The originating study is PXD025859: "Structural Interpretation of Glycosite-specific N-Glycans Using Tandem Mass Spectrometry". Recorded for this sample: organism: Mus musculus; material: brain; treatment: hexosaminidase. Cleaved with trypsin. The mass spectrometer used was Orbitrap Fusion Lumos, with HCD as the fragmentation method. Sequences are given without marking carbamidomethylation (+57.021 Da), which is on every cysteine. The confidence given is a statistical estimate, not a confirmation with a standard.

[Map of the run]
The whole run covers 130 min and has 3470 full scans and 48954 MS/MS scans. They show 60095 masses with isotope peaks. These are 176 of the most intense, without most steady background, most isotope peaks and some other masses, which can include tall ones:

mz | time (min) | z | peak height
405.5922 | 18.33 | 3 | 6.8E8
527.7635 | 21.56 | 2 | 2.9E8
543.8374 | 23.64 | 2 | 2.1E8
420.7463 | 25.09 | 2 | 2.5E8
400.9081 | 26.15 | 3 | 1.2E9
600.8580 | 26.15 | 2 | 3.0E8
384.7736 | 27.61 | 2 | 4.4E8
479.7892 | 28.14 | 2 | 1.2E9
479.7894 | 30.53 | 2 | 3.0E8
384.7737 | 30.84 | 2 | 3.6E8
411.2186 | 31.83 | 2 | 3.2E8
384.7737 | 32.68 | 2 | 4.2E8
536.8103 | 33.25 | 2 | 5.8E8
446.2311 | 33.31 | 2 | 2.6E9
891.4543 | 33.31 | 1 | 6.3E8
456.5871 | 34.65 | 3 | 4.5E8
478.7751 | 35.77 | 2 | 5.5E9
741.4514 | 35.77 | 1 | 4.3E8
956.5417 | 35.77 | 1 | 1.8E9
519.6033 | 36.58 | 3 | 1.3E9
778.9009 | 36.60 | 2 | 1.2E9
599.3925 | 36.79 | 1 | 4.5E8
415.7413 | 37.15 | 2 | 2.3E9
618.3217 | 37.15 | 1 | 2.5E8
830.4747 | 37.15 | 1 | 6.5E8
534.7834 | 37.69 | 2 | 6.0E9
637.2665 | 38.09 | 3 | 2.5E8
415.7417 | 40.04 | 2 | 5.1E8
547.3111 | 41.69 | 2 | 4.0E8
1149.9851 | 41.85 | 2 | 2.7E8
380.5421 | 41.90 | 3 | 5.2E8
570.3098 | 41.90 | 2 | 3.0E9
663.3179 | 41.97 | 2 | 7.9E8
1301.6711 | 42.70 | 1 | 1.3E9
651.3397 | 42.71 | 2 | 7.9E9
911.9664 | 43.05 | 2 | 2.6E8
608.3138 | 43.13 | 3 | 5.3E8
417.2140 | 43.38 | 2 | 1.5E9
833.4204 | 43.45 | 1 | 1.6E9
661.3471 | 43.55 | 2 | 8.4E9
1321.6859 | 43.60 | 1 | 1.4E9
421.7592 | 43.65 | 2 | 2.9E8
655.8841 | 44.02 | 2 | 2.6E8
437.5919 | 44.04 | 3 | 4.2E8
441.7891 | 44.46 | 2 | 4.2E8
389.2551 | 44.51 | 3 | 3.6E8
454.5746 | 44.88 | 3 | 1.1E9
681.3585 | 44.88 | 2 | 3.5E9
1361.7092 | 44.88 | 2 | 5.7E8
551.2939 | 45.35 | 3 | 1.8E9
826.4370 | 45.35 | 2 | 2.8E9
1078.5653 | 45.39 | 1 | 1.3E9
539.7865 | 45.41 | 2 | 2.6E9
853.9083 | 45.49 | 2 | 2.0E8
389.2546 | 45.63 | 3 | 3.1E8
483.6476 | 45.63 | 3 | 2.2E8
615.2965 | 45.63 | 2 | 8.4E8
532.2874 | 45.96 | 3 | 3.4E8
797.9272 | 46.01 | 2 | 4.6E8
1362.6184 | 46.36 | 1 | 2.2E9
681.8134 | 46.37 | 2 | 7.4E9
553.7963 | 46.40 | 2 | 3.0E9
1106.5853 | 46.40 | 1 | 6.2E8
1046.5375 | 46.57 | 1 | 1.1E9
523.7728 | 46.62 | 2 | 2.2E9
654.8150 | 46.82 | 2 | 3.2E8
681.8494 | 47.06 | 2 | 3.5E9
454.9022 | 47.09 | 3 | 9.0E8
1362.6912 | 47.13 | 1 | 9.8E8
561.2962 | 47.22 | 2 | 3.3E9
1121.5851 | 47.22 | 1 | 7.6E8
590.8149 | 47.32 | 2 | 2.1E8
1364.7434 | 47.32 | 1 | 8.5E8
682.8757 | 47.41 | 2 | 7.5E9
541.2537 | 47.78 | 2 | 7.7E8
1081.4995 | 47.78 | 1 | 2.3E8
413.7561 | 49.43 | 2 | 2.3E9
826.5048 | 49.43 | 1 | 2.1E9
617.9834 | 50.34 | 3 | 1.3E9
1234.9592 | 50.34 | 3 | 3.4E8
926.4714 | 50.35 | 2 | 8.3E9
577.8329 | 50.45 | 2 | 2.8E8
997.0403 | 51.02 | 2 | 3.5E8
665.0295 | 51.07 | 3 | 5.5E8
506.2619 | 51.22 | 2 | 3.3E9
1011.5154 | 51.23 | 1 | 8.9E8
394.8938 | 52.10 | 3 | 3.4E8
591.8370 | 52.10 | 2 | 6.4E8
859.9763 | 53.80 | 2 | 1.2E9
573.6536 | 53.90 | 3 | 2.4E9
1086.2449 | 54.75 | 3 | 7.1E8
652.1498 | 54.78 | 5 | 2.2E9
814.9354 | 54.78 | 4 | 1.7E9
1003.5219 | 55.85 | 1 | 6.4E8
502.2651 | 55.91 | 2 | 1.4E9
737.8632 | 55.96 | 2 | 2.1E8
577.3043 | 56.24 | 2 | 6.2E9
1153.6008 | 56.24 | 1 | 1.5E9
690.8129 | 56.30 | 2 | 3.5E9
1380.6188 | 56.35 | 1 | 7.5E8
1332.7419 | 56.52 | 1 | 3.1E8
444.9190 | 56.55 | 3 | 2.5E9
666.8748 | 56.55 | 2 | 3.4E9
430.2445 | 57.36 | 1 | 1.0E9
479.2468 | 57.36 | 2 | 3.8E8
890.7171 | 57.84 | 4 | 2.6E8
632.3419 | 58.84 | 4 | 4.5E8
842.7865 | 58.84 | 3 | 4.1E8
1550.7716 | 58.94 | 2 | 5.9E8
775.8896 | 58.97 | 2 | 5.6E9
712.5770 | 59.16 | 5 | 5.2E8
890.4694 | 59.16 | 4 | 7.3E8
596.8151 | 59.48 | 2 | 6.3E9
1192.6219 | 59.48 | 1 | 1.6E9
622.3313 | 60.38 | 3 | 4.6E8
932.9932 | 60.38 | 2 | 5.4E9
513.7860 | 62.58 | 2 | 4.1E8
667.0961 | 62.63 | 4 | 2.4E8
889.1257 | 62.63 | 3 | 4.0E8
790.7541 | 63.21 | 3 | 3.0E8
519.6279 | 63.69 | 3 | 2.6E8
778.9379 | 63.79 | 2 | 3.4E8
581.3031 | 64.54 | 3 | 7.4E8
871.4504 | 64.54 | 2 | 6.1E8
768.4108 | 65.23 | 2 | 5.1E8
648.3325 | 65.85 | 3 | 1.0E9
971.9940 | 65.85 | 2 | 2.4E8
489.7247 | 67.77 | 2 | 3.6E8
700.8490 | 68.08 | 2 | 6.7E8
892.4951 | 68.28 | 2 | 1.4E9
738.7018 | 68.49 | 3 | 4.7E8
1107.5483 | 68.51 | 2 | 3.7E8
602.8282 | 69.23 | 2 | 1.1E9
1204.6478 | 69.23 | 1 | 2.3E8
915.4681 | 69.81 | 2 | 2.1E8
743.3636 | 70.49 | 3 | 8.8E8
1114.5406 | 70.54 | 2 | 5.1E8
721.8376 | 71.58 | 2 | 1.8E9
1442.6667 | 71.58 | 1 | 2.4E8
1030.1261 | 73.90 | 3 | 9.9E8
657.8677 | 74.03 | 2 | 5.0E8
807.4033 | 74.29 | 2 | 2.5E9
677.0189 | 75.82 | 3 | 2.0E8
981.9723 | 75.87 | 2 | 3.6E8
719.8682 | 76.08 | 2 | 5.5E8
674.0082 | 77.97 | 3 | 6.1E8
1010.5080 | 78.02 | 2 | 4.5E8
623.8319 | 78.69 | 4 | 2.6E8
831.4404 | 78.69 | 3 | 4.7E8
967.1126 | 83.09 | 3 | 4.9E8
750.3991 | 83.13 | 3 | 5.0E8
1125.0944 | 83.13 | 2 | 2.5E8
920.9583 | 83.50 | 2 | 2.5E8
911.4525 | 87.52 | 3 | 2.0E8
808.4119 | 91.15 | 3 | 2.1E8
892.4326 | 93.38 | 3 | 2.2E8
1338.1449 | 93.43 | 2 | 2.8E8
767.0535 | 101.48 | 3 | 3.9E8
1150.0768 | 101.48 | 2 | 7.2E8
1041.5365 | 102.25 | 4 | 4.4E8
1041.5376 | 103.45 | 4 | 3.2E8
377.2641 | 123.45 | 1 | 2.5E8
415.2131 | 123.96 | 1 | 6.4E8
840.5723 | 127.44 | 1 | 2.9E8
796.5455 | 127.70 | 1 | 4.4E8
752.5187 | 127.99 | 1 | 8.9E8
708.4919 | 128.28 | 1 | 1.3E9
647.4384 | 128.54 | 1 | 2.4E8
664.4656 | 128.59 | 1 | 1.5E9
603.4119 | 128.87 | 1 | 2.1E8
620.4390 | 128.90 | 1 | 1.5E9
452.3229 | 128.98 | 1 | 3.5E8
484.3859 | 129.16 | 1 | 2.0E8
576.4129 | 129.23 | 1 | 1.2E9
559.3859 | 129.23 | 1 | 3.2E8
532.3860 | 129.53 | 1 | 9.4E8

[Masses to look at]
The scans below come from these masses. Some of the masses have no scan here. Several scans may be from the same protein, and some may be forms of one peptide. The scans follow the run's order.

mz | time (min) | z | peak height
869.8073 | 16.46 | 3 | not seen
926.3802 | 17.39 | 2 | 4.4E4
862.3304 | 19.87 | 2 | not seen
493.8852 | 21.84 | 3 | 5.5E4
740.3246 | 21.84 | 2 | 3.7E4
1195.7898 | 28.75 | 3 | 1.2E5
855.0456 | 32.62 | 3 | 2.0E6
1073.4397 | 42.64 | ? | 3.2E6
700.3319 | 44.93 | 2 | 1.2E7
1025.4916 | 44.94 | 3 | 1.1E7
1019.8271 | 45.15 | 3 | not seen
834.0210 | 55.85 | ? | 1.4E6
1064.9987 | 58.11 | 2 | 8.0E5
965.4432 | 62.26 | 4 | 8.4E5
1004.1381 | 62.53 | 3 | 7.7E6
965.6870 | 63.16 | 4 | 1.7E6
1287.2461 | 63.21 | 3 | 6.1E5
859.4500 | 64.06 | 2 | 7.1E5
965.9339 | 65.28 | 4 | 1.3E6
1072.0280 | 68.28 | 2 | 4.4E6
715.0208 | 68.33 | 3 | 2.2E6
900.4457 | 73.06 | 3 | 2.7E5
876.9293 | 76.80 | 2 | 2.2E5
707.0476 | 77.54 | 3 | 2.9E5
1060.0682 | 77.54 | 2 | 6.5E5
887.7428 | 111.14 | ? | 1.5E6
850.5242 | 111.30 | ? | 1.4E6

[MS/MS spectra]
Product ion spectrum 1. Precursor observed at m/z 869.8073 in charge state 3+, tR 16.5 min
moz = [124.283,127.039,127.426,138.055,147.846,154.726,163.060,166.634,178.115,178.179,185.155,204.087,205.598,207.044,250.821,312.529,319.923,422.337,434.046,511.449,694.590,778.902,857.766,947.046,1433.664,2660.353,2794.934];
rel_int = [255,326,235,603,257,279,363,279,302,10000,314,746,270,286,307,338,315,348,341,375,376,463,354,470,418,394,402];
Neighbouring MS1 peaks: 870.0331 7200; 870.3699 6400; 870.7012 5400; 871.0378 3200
Proposed peptides: no confident match

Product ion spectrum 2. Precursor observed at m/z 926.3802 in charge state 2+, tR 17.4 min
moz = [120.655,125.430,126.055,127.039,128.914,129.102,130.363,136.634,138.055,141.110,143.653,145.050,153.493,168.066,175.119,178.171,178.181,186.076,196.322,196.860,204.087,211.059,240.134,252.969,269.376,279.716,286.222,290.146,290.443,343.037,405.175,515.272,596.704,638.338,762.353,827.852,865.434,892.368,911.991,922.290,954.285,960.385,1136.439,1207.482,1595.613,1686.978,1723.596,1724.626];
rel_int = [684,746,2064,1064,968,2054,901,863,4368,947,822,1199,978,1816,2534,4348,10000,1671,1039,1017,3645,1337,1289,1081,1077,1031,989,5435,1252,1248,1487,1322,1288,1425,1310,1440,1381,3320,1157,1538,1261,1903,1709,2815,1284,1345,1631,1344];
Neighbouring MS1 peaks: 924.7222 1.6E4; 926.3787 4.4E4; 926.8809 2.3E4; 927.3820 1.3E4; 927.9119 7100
Proposed peptides:
- KEEEEAEDKEDDDDR 0.90
Fragment matches: 175.119: y1; 240.134: b2-H2O; 290.146: y2; 405.175: y3; 892.368: y7; 960.385: b8; 1136.439: y9; 1207.482: y10

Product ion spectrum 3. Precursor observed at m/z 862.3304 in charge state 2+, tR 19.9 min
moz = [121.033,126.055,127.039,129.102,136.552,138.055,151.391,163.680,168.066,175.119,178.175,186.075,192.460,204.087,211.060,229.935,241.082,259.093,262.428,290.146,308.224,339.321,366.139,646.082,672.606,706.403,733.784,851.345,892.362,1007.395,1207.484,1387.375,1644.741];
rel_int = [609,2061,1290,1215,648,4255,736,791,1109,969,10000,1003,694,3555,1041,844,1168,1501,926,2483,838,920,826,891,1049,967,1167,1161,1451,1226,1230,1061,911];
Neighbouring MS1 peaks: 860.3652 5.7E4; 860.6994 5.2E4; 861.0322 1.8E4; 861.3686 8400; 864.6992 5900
Compared with scan 2, this peptide measures about 128.10 Da lighter. Shared peaks include scan 2's y1, y2, y7 and y10.
Proposed peptides:
- EEEEAEDKEDDDDR 0.90
Fragment matches: 175.119: y1; 241.082: b2-H2O; 259.093: b2; 290.146: y2; 892.362: y7; 1007.395: y8; 1207.484: y10

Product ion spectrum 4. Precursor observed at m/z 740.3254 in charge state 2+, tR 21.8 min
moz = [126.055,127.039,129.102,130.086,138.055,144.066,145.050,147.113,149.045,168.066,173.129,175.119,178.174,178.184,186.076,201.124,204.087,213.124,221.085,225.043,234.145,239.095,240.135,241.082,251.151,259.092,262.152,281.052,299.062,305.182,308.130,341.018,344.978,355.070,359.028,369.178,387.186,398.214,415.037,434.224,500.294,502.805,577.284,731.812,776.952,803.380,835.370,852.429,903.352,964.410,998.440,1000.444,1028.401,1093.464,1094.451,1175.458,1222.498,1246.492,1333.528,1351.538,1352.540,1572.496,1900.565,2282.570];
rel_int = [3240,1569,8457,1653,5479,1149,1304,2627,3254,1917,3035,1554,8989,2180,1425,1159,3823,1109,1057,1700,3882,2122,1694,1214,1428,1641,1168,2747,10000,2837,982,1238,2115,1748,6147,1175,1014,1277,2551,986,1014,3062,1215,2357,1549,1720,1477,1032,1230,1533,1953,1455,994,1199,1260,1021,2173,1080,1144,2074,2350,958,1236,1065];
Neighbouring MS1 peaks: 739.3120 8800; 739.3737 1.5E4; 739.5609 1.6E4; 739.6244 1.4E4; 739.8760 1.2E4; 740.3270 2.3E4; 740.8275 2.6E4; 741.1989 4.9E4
Proposed peptides:
- KEEEEEEE[Methyl]EASK 0.90
Fragment matches: 129.102: y1-H2O; 130.086: y1-NH3; 147.113: y1; 234.145: y2; 240.135: b2-H2O; 305.182: y3; 369.178: b3-H2O; 387.186: b3; 434.224: y4; 577.284: y5; 731.812: parent-NH3^2; 835.370: y7; 903.352: b7; 964.410: y8; 1028.401: b8-H2O; 1093.464: y9; 1175.458: b9; 1222.498: y10; 1246.492: b10; 1333.528: b11; 1351.538: y11; 1352.540: y11+i

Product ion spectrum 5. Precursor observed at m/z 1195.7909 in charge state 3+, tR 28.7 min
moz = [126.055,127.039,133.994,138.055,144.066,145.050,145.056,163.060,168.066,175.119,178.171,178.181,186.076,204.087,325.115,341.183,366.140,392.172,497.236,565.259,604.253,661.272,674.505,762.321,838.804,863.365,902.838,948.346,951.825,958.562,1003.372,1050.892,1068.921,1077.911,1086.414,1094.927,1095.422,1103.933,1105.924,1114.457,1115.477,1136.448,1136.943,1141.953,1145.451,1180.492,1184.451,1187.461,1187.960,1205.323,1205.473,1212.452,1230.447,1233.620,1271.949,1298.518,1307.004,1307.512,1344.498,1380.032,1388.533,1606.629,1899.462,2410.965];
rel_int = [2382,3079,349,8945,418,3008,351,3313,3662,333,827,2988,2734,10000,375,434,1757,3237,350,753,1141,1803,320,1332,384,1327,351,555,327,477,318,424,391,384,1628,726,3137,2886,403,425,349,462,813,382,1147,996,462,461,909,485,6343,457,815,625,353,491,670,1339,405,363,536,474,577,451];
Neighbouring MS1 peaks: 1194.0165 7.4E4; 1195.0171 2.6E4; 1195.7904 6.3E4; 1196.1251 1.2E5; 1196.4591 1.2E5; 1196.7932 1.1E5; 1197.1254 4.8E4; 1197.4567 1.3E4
Proposed peptides:
- EGSLQCECEHNTTGPDCGR with an N-glycan of about 1379 Da, composition not settled 0.90
Fragment matches: 138.055: HexNAc fragment oxonium; 144.066: HexNAc fragment oxonium; 168.066: HexNAc-2H2O oxonium; 175.119: y1; 186.076: HexNAc-H2O oxonium; 204.087: HexNAc oxonium; 366.140: HexHexNAc oxonium; 392.172: y3; 497.236: b5-H2O; 604.253: y5; 661.272: y6; 762.321: y7; 863.365: y8; 1103.933: Y0^2; 1114.457: y10; 1205.473: Y1^2; 1212.452: b10-H2O; 1230.447: b10; 1307.004: Y2^2; 1307.512: Y2^2+i; 1344.498: b11

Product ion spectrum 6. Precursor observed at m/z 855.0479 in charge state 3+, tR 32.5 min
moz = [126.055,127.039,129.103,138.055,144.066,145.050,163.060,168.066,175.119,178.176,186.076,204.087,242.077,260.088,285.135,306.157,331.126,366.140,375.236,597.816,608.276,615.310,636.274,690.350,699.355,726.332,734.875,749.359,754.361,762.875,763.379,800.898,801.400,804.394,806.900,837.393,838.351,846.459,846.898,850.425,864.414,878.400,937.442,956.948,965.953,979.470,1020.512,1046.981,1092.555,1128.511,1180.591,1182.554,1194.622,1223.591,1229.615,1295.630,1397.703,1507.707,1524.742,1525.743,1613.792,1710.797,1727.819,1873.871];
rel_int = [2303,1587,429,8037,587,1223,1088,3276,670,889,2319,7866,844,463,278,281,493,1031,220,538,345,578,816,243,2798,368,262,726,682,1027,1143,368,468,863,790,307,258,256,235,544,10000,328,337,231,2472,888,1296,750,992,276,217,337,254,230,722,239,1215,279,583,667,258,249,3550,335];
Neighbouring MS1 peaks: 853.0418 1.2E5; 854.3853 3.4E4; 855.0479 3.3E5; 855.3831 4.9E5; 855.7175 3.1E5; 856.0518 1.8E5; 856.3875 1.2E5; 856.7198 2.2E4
Proposed peptides:
- DSGAPAHLESN[Glycan:HexNAc2Hex3Fuc1]ATVR 0.90
Fragment matches: 138.055: HexNAc fragment oxonium; 144.066: HexNAc fragment oxonium; 168.066: HexNAc-2H2O oxonium; 175.119: y1; 186.076: HexNAc-H2O oxonium; 204.087: HexNAc oxonium; 242.077: b3-H2O; 260.088: b3; 306.157: internal PAH; 331.126: b4; 366.140: HexHexNAc oxonium; 375.236: y3; 597.816: y11^2; 608.276: a7; 636.274: b7; 749.359: b8; 762.875: Y0^2; 763.379: Y0^2+i; 864.414: Y1^2; 878.400: b9; 937.442: Y1+Fuc^2; 965.953: Y2^2; 1046.981: Y3^2; 1194.622: y11; 1524.742: Y0; 1525.743: Y0+i; 1727.819: Y1; 1873.871: Y1+Fuc

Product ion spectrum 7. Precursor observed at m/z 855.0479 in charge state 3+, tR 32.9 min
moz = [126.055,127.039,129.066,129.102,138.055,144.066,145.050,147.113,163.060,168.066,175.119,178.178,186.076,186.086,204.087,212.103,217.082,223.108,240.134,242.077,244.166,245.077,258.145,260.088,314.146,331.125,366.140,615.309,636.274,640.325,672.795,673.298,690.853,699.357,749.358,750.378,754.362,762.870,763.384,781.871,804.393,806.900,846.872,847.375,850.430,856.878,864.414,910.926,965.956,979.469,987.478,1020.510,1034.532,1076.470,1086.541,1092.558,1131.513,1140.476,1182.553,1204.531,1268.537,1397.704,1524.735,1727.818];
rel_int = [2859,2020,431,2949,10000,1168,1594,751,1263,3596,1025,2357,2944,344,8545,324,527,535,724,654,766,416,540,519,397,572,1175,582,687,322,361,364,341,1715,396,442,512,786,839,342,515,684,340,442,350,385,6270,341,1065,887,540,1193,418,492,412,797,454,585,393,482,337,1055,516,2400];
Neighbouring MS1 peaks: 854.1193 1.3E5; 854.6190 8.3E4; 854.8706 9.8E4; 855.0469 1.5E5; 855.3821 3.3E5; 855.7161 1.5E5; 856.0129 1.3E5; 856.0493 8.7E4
Proposed peptides:
- DSGAPAHLESN[Glycan:HexNAc2Hex3Fuc1]ATVR 0.90
Fragment matches: 129.066: internal GA; 138.055: HexNAc fragment oxonium; 144.066: HexNAc fragment oxonium; 168.066: HexNAc-2H2O oxonium; 175.119: y1; 186.076: HexNAc-H2O oxonium; 186.086: internal NA; 204.087: HexNAc oxonium; 217.082: internal ES; 240.134: internal APA; 242.077: b3-H2O; 260.088: b3; 331.125: b4; 366.140: HexHexNAc oxonium; 636.274: b7; 749.358: b8; 762.870: Y0^2; 864.414: Y1^2; 965.956: Y2^2; 1524.735: Y0; 1727.818: Y1

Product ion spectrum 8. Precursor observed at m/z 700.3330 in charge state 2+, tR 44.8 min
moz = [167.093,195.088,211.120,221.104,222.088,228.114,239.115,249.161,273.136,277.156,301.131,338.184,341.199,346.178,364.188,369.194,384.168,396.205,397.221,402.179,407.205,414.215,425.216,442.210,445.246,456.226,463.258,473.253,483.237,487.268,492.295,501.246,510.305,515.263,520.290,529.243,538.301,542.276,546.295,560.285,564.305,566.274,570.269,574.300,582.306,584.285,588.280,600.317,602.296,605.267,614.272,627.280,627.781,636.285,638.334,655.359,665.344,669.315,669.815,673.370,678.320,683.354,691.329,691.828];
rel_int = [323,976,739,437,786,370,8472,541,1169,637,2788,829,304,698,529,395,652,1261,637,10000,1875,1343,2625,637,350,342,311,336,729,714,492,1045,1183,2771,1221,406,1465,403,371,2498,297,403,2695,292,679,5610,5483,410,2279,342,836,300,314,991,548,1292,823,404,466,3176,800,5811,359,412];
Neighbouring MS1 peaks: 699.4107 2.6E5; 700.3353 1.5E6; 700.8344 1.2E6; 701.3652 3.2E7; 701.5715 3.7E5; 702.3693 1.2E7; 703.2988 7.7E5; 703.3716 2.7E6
Proposed peptides: no confident match

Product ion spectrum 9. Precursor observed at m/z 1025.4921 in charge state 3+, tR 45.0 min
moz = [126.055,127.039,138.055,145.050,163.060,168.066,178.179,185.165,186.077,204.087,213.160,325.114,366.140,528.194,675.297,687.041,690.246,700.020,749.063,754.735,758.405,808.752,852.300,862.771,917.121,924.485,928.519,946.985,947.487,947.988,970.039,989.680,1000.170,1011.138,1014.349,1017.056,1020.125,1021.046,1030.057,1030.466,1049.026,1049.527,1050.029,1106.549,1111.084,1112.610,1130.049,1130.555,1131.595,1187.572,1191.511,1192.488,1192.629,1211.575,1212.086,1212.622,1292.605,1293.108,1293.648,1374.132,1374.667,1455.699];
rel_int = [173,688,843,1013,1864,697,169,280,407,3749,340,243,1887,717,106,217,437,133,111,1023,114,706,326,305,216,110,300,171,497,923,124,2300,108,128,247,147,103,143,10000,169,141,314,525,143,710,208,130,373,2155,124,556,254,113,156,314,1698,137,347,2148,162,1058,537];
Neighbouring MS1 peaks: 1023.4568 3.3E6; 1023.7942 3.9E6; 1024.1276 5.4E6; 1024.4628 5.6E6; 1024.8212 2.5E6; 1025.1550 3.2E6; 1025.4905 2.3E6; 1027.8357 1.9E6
Proposed peptides: no peptide assigned

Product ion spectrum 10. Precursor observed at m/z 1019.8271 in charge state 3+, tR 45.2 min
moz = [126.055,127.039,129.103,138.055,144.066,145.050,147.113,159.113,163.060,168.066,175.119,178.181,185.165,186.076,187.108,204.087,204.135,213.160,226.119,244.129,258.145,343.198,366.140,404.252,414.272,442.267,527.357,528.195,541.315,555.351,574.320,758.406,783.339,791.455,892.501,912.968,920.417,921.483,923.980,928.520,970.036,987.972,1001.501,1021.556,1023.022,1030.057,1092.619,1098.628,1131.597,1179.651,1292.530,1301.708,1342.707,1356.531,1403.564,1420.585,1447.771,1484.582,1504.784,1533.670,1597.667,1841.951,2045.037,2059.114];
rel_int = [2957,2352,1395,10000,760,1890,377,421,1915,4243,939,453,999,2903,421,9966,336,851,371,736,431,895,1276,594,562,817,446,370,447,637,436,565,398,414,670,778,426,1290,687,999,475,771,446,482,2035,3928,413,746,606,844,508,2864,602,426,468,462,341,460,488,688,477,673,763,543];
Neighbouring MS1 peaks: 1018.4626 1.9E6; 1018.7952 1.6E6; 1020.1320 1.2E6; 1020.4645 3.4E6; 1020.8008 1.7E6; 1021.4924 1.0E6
Proposed peptides: not identified

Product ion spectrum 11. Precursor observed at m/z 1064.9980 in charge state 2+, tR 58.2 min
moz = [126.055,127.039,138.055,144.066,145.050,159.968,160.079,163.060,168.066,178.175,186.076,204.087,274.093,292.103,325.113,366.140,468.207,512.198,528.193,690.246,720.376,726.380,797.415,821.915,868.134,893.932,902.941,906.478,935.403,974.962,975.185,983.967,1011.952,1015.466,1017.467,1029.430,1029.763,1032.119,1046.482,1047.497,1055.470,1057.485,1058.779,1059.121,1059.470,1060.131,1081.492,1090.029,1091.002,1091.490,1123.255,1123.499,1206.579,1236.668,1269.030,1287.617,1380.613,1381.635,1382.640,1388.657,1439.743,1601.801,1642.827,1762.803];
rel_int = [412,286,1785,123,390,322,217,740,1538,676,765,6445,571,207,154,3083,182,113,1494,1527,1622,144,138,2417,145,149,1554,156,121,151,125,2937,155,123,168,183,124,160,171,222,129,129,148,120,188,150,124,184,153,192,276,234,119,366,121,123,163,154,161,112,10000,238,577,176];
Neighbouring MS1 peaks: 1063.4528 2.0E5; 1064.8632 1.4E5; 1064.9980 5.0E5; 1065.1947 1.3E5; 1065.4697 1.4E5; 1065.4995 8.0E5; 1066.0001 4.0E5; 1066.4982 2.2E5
Proposed peptides: none found

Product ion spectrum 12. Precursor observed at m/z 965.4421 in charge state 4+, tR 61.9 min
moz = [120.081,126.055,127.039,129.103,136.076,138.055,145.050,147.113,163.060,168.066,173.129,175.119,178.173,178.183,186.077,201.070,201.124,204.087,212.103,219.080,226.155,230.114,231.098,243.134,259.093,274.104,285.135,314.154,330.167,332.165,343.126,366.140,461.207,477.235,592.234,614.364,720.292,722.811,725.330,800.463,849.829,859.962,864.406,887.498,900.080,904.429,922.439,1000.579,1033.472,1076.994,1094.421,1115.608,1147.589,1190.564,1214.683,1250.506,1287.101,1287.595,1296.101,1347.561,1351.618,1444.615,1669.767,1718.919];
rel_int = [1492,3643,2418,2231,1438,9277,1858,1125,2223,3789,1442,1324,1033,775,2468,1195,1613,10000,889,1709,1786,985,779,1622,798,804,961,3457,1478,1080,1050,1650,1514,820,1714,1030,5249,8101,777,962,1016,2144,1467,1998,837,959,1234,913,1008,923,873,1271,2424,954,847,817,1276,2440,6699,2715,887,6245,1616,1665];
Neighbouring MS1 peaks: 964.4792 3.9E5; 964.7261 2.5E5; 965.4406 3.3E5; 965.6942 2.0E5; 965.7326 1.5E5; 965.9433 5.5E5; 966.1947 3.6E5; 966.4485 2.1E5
Proposed peptides:
- MSLEFATGDSTQPNGGLSHTGTPKPPGVQMDQPCCR 0.90
Fragment matches: 120.081: F immonium; 173.129: internal SL-CO; 175.119: y1; 201.070: b2-H2O; 201.124: internal SL; 212.103: internal PN; 219.080: b2; 226.155: internal PK; 230.114: internal TQ; 243.134: internal LE; 274.104: internal TGD; 314.154: b3-H2O; 330.167: internal SLE; 332.165: b3; 461.207: b4; 477.235: internal SLEF; 592.234: y4; 720.292: y5; 722.811: y12^2; 864.406: y24^3; 922.439: b28^3; 1033.472: y18^2; 1076.994: y19^2; 1094.421: y8; 1190.564: y22^2; 1250.506: y10; 1287.101: y24-H2O^2; 1287.595: y24-NH3^2; 1296.101: y24^2; 1347.561: y11; 1351.618: y25-NH3^2; 1444.615: y12; 1669.767: y14

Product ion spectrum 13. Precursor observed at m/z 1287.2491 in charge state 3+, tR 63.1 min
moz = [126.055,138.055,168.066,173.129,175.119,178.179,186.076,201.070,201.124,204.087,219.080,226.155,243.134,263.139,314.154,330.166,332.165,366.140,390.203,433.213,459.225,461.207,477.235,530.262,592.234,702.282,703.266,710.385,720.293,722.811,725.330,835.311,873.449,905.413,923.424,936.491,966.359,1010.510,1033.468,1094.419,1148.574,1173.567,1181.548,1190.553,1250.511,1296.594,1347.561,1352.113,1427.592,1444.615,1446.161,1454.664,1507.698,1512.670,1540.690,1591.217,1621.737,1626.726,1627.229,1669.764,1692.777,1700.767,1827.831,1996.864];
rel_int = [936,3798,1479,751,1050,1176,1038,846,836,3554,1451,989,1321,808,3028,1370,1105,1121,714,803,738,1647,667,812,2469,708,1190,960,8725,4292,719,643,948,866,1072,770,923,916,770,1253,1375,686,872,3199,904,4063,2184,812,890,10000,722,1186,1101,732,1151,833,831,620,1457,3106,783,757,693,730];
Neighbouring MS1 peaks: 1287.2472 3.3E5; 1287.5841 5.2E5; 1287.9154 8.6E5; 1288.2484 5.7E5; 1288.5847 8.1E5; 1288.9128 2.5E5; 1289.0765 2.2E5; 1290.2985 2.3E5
Relative to scan 12, the neutral mass is about 0.99 Da heavier. Recurring here: that scan's y8, y10, y11, y12, y12^2, y14, y18^2 and y22^2. Shifted by that mass, divided by the ion's charge: scan 12's y24^2 to 1296.594.
Proposed peptides:
- MSLEFATGDSTQPN[Deamidated]GGLSHTGTPKPPGVQMDQPCCR 0.98
Fragment matches: 173.129: internal SL-CO; 175.119: y1; 201.070: b2-H2O; 201.124: internal SL; 219.080: b2; 226.155: internal PK; 243.134: internal LE; 314.154: b3-H2O; 330.166: internal SLE; 332.165: b3; 390.203: internal LEF; 433.213: a4; 461.207: b4; 477.235: internal SLEF; 592.234: y4; 703.266: y5-NH3; 720.293: y5; 722.811: y12^2; 905.413: y16-H2O^2; 966.359: y7; 1033.468: y18^2; 1094.419: y8; 1181.548: y22-H2O^2; 1190.553: y22^2; 1250.511: y10; 1296.594: y24^2; 1347.561: y11; 1352.113: y25-NH3^2; 1427.592: y12-NH3; 1444.615: y12; 1446.161: y27-NH3^2; 1454.664: y27^2; 1540.690: y29^2; 1591.217: y30^2; 1626.726: y31^2; 1627.229: y31^2+i; 1669.764: y14; 1827.831: y16

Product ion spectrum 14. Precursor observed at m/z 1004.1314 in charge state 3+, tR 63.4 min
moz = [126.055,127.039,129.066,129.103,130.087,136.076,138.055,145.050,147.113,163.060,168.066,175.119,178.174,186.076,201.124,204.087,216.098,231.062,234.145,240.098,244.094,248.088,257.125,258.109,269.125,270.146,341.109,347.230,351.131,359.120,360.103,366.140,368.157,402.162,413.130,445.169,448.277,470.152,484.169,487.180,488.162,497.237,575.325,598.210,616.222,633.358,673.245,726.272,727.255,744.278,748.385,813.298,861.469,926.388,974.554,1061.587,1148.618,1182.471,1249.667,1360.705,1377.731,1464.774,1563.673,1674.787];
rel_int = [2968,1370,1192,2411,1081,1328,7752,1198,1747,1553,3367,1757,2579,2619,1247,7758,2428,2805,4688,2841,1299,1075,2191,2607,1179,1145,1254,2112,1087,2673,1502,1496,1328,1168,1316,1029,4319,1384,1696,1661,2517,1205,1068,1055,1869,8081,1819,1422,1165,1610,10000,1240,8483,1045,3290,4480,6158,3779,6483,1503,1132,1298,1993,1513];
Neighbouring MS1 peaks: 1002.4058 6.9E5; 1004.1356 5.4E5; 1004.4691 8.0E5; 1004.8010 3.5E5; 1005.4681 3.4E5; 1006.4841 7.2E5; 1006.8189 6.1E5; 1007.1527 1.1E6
Proposed peptides:
- DDQQQ[Deamidated]GASLGTSQDNSQTSSLIDGQTLSK 0.50
- DDQQ[Deamidated]QGASLGTSQDNSQTSSLIDGQTLSK 0.40
- DDQ[Deamidated]QQGASLGTSQDNSQTSSLIDGQTLSK 0.05
The doubt is over which residue is modified.
Fragment matches (first sequence): 129.066: internal GA; 129.103: y1-H2O; 130.087: y1-NH3; 147.113: y1; 201.124: internal SL; 216.098: internal SQ; 231.062: b2; 234.145: y2; 244.094: internal DQ; 257.125: internal QQ; 258.109: internal QQ[Deamidated]; 341.109: b3-H2O; 347.230: y3; 359.120: b3; 402.162: internal DGQT; 445.169: internal SQDN; 448.277: y4; 470.152: b4-NH3; 487.180: b4; 598.210: b5-H2O; 616.222: b5; 633.358: y6; 673.245: b6; 726.272: b7-H2O; 727.255: b7-NH3; 744.278: b7; 748.385: y7; 813.298: b8-H2O; 861.469: y8; 926.388: b9-H2O; 974.554: y9; 1061.587: y10; 1148.618: y11; 1249.667: y12; 1360.705: y13-NH3; 1377.731: y13

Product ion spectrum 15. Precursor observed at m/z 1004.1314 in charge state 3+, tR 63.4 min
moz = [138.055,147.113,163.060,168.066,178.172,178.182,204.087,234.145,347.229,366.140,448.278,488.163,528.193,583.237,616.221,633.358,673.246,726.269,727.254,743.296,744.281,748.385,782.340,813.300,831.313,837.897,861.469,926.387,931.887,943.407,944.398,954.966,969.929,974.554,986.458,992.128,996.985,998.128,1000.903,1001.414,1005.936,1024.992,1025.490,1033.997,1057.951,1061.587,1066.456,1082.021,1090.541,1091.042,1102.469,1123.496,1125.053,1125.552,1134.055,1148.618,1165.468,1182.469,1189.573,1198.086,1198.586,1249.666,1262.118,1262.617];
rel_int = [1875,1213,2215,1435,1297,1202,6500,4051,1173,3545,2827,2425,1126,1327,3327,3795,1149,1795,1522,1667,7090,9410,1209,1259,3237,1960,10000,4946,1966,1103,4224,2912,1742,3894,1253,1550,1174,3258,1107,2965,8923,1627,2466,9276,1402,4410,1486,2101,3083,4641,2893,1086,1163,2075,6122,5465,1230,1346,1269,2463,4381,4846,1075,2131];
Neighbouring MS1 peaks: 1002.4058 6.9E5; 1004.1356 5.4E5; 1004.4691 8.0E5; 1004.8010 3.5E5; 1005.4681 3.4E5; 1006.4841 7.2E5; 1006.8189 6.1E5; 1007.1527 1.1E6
Proposed peptides:
- DDQ[Deamidated]QQGASLGTSQDNSQTSSLIDGQTLSK 0.50
- DDQQ[Deamidated]QGASLGTSQDNSQTSSLIDGQTLSK 0.45
The doubt is over which residue is modified.
Fragment matches (first sequence): 147.113: y1; 234.145: y2; 347.229: y3; 448.278: y4; 488.163: b4; 616.221: b5; 633.358: y6; 673.246: b6; 726.269: b7-H2O; 727.254: b7-NH3; 744.281: b7; 748.385: y7; 813.300: b8-H2O; 831.313: b8; 861.469: y8; 926.387: b9-H2O; 944.398: b9; 954.966: y18^2; 974.554: y9; 998.128: parent-H2O^3; 1001.414: b10; 1024.992: y20-H2O^2; 1025.490: y20-NH3^2; 1033.997: y20^2; 1061.587: y10; 1082.021: y21-NH3^2; 1090.541: y21^2; 1091.042: y21^2+i; 1102.469: b11; 1125.053: y22-H2O^2; 1125.552: y22-NH3^2; 1134.055: y22^2; 1148.618: y11; 1189.573: y24-NH3^2; 1198.086: y24^2; 1198.586: y24^2+i; 1249.666: y12; 1262.118: y25^2; 1262.617: y25^2+i

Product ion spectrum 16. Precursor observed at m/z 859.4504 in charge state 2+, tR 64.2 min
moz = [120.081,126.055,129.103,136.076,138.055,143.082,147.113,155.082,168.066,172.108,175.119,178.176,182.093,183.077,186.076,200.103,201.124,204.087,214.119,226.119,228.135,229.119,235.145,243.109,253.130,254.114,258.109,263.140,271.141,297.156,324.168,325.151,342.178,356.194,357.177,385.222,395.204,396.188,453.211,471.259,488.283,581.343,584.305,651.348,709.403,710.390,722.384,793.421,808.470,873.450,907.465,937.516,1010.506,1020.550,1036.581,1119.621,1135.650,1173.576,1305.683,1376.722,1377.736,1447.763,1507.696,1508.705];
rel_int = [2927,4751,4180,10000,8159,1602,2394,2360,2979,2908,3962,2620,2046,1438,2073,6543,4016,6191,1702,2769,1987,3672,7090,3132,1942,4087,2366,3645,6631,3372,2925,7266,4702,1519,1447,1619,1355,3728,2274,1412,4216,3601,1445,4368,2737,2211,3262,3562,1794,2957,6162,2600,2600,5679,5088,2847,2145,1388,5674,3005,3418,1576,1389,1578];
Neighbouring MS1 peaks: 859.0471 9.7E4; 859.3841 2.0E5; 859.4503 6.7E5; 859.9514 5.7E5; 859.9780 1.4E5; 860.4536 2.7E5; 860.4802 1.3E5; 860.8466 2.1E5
Proposed peptides:
- AGAAAAGGPGGGGPGPVAQGLK 0.60
Fragment matches: 129.103: y1-H2O; 147.113: y1; 172.108: a3; 182.093: b3-H2O; 200.103: b3; 214.119: internal AAA; 253.130: b4-H2O; 271.141: b4; 324.168: b5-H2O; 342.178: b5; 356.194: internal VAQG; 395.204: b6-H2O; 1020.550: y12-NH3; 1305.683: y16; 1376.722: y17; 1377.736: y17+i; 1447.763: y18

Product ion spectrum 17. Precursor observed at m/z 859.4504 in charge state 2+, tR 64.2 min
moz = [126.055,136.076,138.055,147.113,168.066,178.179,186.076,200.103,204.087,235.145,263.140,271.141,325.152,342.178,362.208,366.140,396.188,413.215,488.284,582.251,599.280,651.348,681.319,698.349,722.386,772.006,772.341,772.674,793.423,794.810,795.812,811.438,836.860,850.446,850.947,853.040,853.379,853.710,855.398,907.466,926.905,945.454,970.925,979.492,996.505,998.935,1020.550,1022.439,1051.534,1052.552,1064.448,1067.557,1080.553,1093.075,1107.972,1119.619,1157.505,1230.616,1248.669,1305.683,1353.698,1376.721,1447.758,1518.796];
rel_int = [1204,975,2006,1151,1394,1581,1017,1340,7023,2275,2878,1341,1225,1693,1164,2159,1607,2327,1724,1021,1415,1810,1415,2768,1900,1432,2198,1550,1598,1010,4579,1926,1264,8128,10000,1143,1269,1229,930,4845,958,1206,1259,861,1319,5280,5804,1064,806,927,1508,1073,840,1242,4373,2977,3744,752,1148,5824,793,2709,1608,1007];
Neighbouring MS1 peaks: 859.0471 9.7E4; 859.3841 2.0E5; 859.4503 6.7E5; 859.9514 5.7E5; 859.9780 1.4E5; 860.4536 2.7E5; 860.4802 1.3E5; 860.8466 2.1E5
Proposed peptides:
- AGAAAAGGPGGGGPGPVAQGLK 0.90
Fragment matches: 147.113: y1; 200.103: b3; 271.141: b4; 342.178: b5; 413.215: b6; 681.319: b10; 850.446: parent-H2O^2; 850.947: parent-NH3^2; 1020.550: y12-NH3; 1248.669: y15; 1305.683: y16; 1376.721: y17; 1447.758: y18; 1518.796: y19

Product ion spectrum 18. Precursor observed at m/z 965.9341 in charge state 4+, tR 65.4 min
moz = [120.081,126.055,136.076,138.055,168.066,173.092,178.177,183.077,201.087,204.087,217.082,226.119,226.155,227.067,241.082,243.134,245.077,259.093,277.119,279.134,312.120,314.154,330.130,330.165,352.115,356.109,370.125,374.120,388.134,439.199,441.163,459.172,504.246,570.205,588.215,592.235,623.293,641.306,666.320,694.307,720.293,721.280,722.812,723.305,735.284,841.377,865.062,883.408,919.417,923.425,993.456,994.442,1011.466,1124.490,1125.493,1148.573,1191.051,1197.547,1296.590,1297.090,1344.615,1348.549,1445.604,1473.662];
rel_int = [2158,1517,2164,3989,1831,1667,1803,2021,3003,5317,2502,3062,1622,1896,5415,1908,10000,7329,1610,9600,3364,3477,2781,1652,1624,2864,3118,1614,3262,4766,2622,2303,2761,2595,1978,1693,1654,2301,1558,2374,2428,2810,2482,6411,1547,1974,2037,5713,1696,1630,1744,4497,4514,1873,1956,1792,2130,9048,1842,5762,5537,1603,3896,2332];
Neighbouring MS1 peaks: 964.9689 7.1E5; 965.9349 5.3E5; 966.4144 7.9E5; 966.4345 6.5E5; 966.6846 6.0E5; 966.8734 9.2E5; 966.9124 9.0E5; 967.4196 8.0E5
Proposed peptides:
- MSLEFATGDSTQPN[Deamidated]GGLSHTGTPKPPGVQ[Deamidated]MDQPCCR 0.30
- MSLEFATGDSTQPN[Deamidated]GGLSHTGTPKPPGVQMDQ[Deamidated]PCCR 0.25
The doubt is over which residue is modified.
Fragment matches (first sequence): 120.081: F immonium; 314.154: b3-H2O; 592.235: y4; 720.293: y5; 723.305: y12^2; 865.062: y24^3; 1191.051: y22^2; 1297.090: y24^2; 1348.549: y11; 1445.604: y12

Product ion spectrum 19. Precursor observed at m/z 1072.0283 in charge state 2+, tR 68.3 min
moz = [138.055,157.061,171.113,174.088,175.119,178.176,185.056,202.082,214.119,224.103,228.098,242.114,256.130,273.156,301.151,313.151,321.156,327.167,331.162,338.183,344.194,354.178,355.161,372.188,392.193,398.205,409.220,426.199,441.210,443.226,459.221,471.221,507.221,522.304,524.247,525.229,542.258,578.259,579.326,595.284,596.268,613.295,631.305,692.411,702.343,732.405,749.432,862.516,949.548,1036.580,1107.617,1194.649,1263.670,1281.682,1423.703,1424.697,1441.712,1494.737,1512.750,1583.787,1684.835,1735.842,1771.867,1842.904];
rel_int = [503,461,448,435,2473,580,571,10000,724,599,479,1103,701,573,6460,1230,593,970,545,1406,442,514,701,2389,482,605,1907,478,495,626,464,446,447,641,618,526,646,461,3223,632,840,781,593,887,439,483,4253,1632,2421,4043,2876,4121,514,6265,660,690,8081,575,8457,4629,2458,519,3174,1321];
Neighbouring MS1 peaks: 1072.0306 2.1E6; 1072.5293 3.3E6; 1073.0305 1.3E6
Proposed peptides:
- SNVASTAACSSASSLGLGLAYR 0.99
Fragment matches: 171.113: internal VA; 174.088: a2; 175.119: y1; 185.056: b2-NH3; 202.082: b2; 214.119: internal NV; 273.156: a3; 301.151: b3; 321.156: y2-NH3; 331.162: internal ASTA; 338.183: y2; 344.194: a4; 354.178: b4-H2O; 355.161: b4-NH3; 372.188: b4; 392.193: y3-NH3; 409.220: y3; 441.210: b5-H2O; 459.221: b5; 522.304: y4; 542.258: b6-H2O; 579.326: y5; 613.295: b7-H2O; 631.305: b7; 692.411: y6; 702.343: b8; 732.405: y7-NH3; 749.432: y7; 862.516: y8; 949.548: y9; 1036.580: y10; 1107.617: y11; 1194.649: y12; 1263.670: y13-H2O; 1281.682: y13; 1423.703: y14-H2O; 1424.697: y14-NH3; 1441.712: y14; 1494.737: y15-H2O; 1512.750: y15; 1583.787: y16; 1684.835: y17; 1771.867: y18; 1842.904: y19

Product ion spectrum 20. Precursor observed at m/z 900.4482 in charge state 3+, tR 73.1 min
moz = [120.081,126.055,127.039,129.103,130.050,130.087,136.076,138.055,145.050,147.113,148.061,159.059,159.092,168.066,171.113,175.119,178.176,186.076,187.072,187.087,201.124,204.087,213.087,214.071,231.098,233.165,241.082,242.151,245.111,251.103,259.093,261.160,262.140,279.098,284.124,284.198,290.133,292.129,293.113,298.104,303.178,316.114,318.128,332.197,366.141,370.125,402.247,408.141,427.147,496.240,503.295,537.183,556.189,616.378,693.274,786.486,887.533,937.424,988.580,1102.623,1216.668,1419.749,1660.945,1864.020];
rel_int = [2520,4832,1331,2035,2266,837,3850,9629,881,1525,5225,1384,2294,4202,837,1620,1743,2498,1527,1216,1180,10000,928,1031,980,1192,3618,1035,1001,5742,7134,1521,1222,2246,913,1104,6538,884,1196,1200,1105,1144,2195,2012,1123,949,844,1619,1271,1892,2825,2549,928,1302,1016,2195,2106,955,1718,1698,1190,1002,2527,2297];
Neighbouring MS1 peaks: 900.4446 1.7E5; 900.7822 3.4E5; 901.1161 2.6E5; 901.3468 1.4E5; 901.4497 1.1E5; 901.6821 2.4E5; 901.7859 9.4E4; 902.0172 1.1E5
Proposed peptides:
- LFALNNTTGLITVQR, glycosylated (about 1038 Da of glycan, composition uncertain) 0.90
Fragment matches: 120.081: F immonium; 138.055: HexNAc fragment oxonium; 168.066: HexNAc-2H2O oxonium; 175.119: y1; 186.076: HexNAc-H2O oxonium; 204.087: HexNAc oxonium; 233.165: a2; 261.160: b2; 284.198: internal GLI; 303.178: y2; 332.197: b3; 366.141: HexHexNAc oxonium; 402.247: y3; 503.295: y4; 616.378: y5; 786.486: y7; 887.533: y8; 988.580: y9; 1102.623: y10; 1216.668: y11; 1660.945: Y0; 1864.020: Y1

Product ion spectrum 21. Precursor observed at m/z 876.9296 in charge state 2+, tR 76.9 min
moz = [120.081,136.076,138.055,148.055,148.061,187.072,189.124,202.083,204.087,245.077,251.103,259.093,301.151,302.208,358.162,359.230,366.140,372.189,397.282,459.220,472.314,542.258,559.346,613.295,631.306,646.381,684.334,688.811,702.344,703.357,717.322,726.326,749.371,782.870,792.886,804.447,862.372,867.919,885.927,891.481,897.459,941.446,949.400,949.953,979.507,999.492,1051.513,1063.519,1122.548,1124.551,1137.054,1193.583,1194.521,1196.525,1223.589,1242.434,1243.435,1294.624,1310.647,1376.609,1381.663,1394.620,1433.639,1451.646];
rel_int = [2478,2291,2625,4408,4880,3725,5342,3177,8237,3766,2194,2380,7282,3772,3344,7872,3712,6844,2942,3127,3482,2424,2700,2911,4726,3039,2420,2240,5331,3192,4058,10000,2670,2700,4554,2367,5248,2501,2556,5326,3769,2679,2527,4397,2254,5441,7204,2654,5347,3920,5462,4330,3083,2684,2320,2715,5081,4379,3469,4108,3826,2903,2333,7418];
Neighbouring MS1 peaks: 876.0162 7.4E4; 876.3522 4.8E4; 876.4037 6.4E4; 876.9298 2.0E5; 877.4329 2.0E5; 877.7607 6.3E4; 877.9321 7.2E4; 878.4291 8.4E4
Relative to scan 19, this peptide measures about 390.20 Da lighter. Shared peaks include that scan's b2, b3, b4, b5, b7 and b8. Moved by the same mass: that scan's y5 to 189.124 (y2 here), y6 to 302.208 (y3 here), y7 to 359.230 (y4 here), y8 to 472.314 (y5 here), y9 to 559.346 (y6 here).
Proposed peptides:
- SNVASTAACSSASSLGLGL 0.99
Fragment matches: 189.124: y2; 202.083: b2; 301.151: b3; 302.208: y3; 359.230: y4; 372.189: b4; 459.220: b5; 472.314: y5; 542.258: b6-H2O; 559.346: y6; 613.295: b7-H2O; 631.306: b7; 646.381: y7; 684.334: b8-H2O; 702.344: b8; 804.447: y9; 862.372: b9; 867.919: parent-H2O^2; 891.481: y10; 949.400: b10; 1051.513: y11; 1122.548: y12; 1193.583: y13; 1294.624: y14; 1376.609: b15-H2O; 1381.663: y15; 1394.620: b15; 1433.639: b16-H2O; 1451.646: b16

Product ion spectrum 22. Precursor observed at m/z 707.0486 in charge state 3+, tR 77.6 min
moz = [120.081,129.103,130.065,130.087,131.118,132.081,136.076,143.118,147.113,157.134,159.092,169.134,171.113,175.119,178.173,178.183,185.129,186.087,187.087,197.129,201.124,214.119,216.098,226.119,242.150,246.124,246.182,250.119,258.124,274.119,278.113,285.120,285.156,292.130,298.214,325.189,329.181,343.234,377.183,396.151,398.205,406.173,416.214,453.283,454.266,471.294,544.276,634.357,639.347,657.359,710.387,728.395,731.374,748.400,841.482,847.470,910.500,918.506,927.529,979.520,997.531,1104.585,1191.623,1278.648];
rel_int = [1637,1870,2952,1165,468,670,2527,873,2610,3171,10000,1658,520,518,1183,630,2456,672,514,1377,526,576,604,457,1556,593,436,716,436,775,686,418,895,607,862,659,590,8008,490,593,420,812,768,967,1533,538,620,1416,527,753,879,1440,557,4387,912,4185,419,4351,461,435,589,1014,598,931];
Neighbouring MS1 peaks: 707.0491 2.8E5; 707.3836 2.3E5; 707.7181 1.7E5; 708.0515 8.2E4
Proposed peptides:
- AIIQSGSALSSWAVNYQPVK 0.99
Fragment matches: 129.103: y1-H2O; 130.087: y1-NH3; 136.076: Y immonium; 143.118: internal AV-CO; 147.113: y1; 157.134: a2; 159.092: W immonium; 169.134: internal PV-CO; 171.113: internal AV; 185.129: b2; 197.129: internal PV; 201.124: internal LS; 214.119: internal VN; 216.098: internal QS; 226.119: internal QP; 242.150: internal IQ; 246.124: internal SW-CO; 246.182: y2; 250.119: internal NY-CO; 258.124: internal WA; 274.119: internal SW; 278.113: internal NY; 285.156: internal AVN; 292.130: internal YQ; 298.214: b3; 325.189: internal QPV; 329.181: internal IQS; 343.234: y3; 377.183: internal VNY; 406.173: internal NYQ; 453.283: y4-H2O; 454.266: y4-NH3; 471.294: y4; 634.357: y5; 639.347: b7-H2O; 657.359: b7; 710.387: b8-H2O; 728.395: b8; 731.374: y6-NH3; 748.400: y6; 841.482: b9; 847.470: y7; 910.500: b10-H2O; 918.506: y8; 997.531: b11-H2O; 1104.585: y9; 1191.623: y10; 1278.648: y11

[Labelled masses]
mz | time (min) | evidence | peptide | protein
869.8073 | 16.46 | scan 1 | unlabelled | -
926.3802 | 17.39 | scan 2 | KEEEEAEDKEDDDDR | Calr
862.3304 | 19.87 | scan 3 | EEEEAEDKEDDDDR | Calr
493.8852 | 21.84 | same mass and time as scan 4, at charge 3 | KEEEEEEE[Methyl]EASK | Ina
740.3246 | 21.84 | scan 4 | KEEEEEEE[Methyl]EASK | Ina
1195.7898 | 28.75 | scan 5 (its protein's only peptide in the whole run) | EGSLQCECEHNTTGPDCGR, glycosylated (about 1379 Da of glycan, composition uncertain) | Ntng2 (rests on one peptide)
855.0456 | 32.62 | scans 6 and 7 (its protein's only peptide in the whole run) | DSGAPAHLESN[Glycan:HexNAc2Hex3Fuc1]ATVR | PCDH17 (rests on one peptide)
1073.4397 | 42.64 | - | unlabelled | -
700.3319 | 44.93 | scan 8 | unlabelled | -
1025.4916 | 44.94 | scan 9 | unlabelled | -
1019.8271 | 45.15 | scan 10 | unlabelled | -
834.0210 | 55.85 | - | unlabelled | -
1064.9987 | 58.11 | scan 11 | unlabelled | -
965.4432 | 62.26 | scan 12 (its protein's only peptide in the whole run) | MSLEFATGDSTQPNGGLSHTGTPKPPGVQMDQPCCR | Sh3gl2 (rests on one peptide)
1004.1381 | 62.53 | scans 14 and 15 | DDQ[Deamidated]QQGASLGTSQDNSQTSSLIDGQTLSK (site uncertain) | Acsbg1
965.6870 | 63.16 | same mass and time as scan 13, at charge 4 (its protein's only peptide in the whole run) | MSLEFATGDSTQPN[Deamidated]GGLSHTGTPKPPGVQMDQPCCR | Sh3gl2 (rests on one peptide)
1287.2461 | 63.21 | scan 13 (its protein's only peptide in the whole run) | MSLEFATGDSTQPN[Deamidated]GGLSHTGTPKPPGVQMDQPCCR | Sh3gl2 (rests on one peptide)
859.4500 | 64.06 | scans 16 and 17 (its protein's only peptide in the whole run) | AGAAAAGGPGGGGPGPVAQGLK | IPO9 (rests on one peptide)
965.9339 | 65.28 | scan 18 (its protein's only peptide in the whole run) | MSLEFATGDSTQPN[Deamidated]GGLSHTGTPKPPGVQ[Deamidated]MDQPCCR (only a guess) | Sh3gl2, if the peptide is right (rests on one peptide)
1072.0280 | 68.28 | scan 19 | SNVASTAACSSASSLGLGLAYR | Ina
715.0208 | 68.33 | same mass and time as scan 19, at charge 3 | SNVASTAACSSASSLGLGLAYR | Ina
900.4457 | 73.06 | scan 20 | LFALNNTTGLITVQR with an N-glycan of about 1038 Da, composition not settled | PCDH9
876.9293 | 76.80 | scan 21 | SNVASTAACSSASSLGLGL | Ina
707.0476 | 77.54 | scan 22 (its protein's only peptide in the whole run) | AIIQSGSALSSWAVNYQPVK | Nlgn3 (rests on one peptide)
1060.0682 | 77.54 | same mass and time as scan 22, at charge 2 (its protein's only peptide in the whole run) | AIIQSGSALSSWAVNYQPVK | Nlgn3 (rests on one peptide)
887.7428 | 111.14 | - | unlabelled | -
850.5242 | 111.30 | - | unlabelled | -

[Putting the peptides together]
- Scans 2 and 3: 2 peptides of Calreticulin (Calr, P14211). These scans cover residues 377-391 of its 416 residues.
- Scans 4, 19 and 21: 3 peptides of Alpha-internexin (Ina, P46660). These scans cover residues 46-67 and 448-459 of its 501 residues.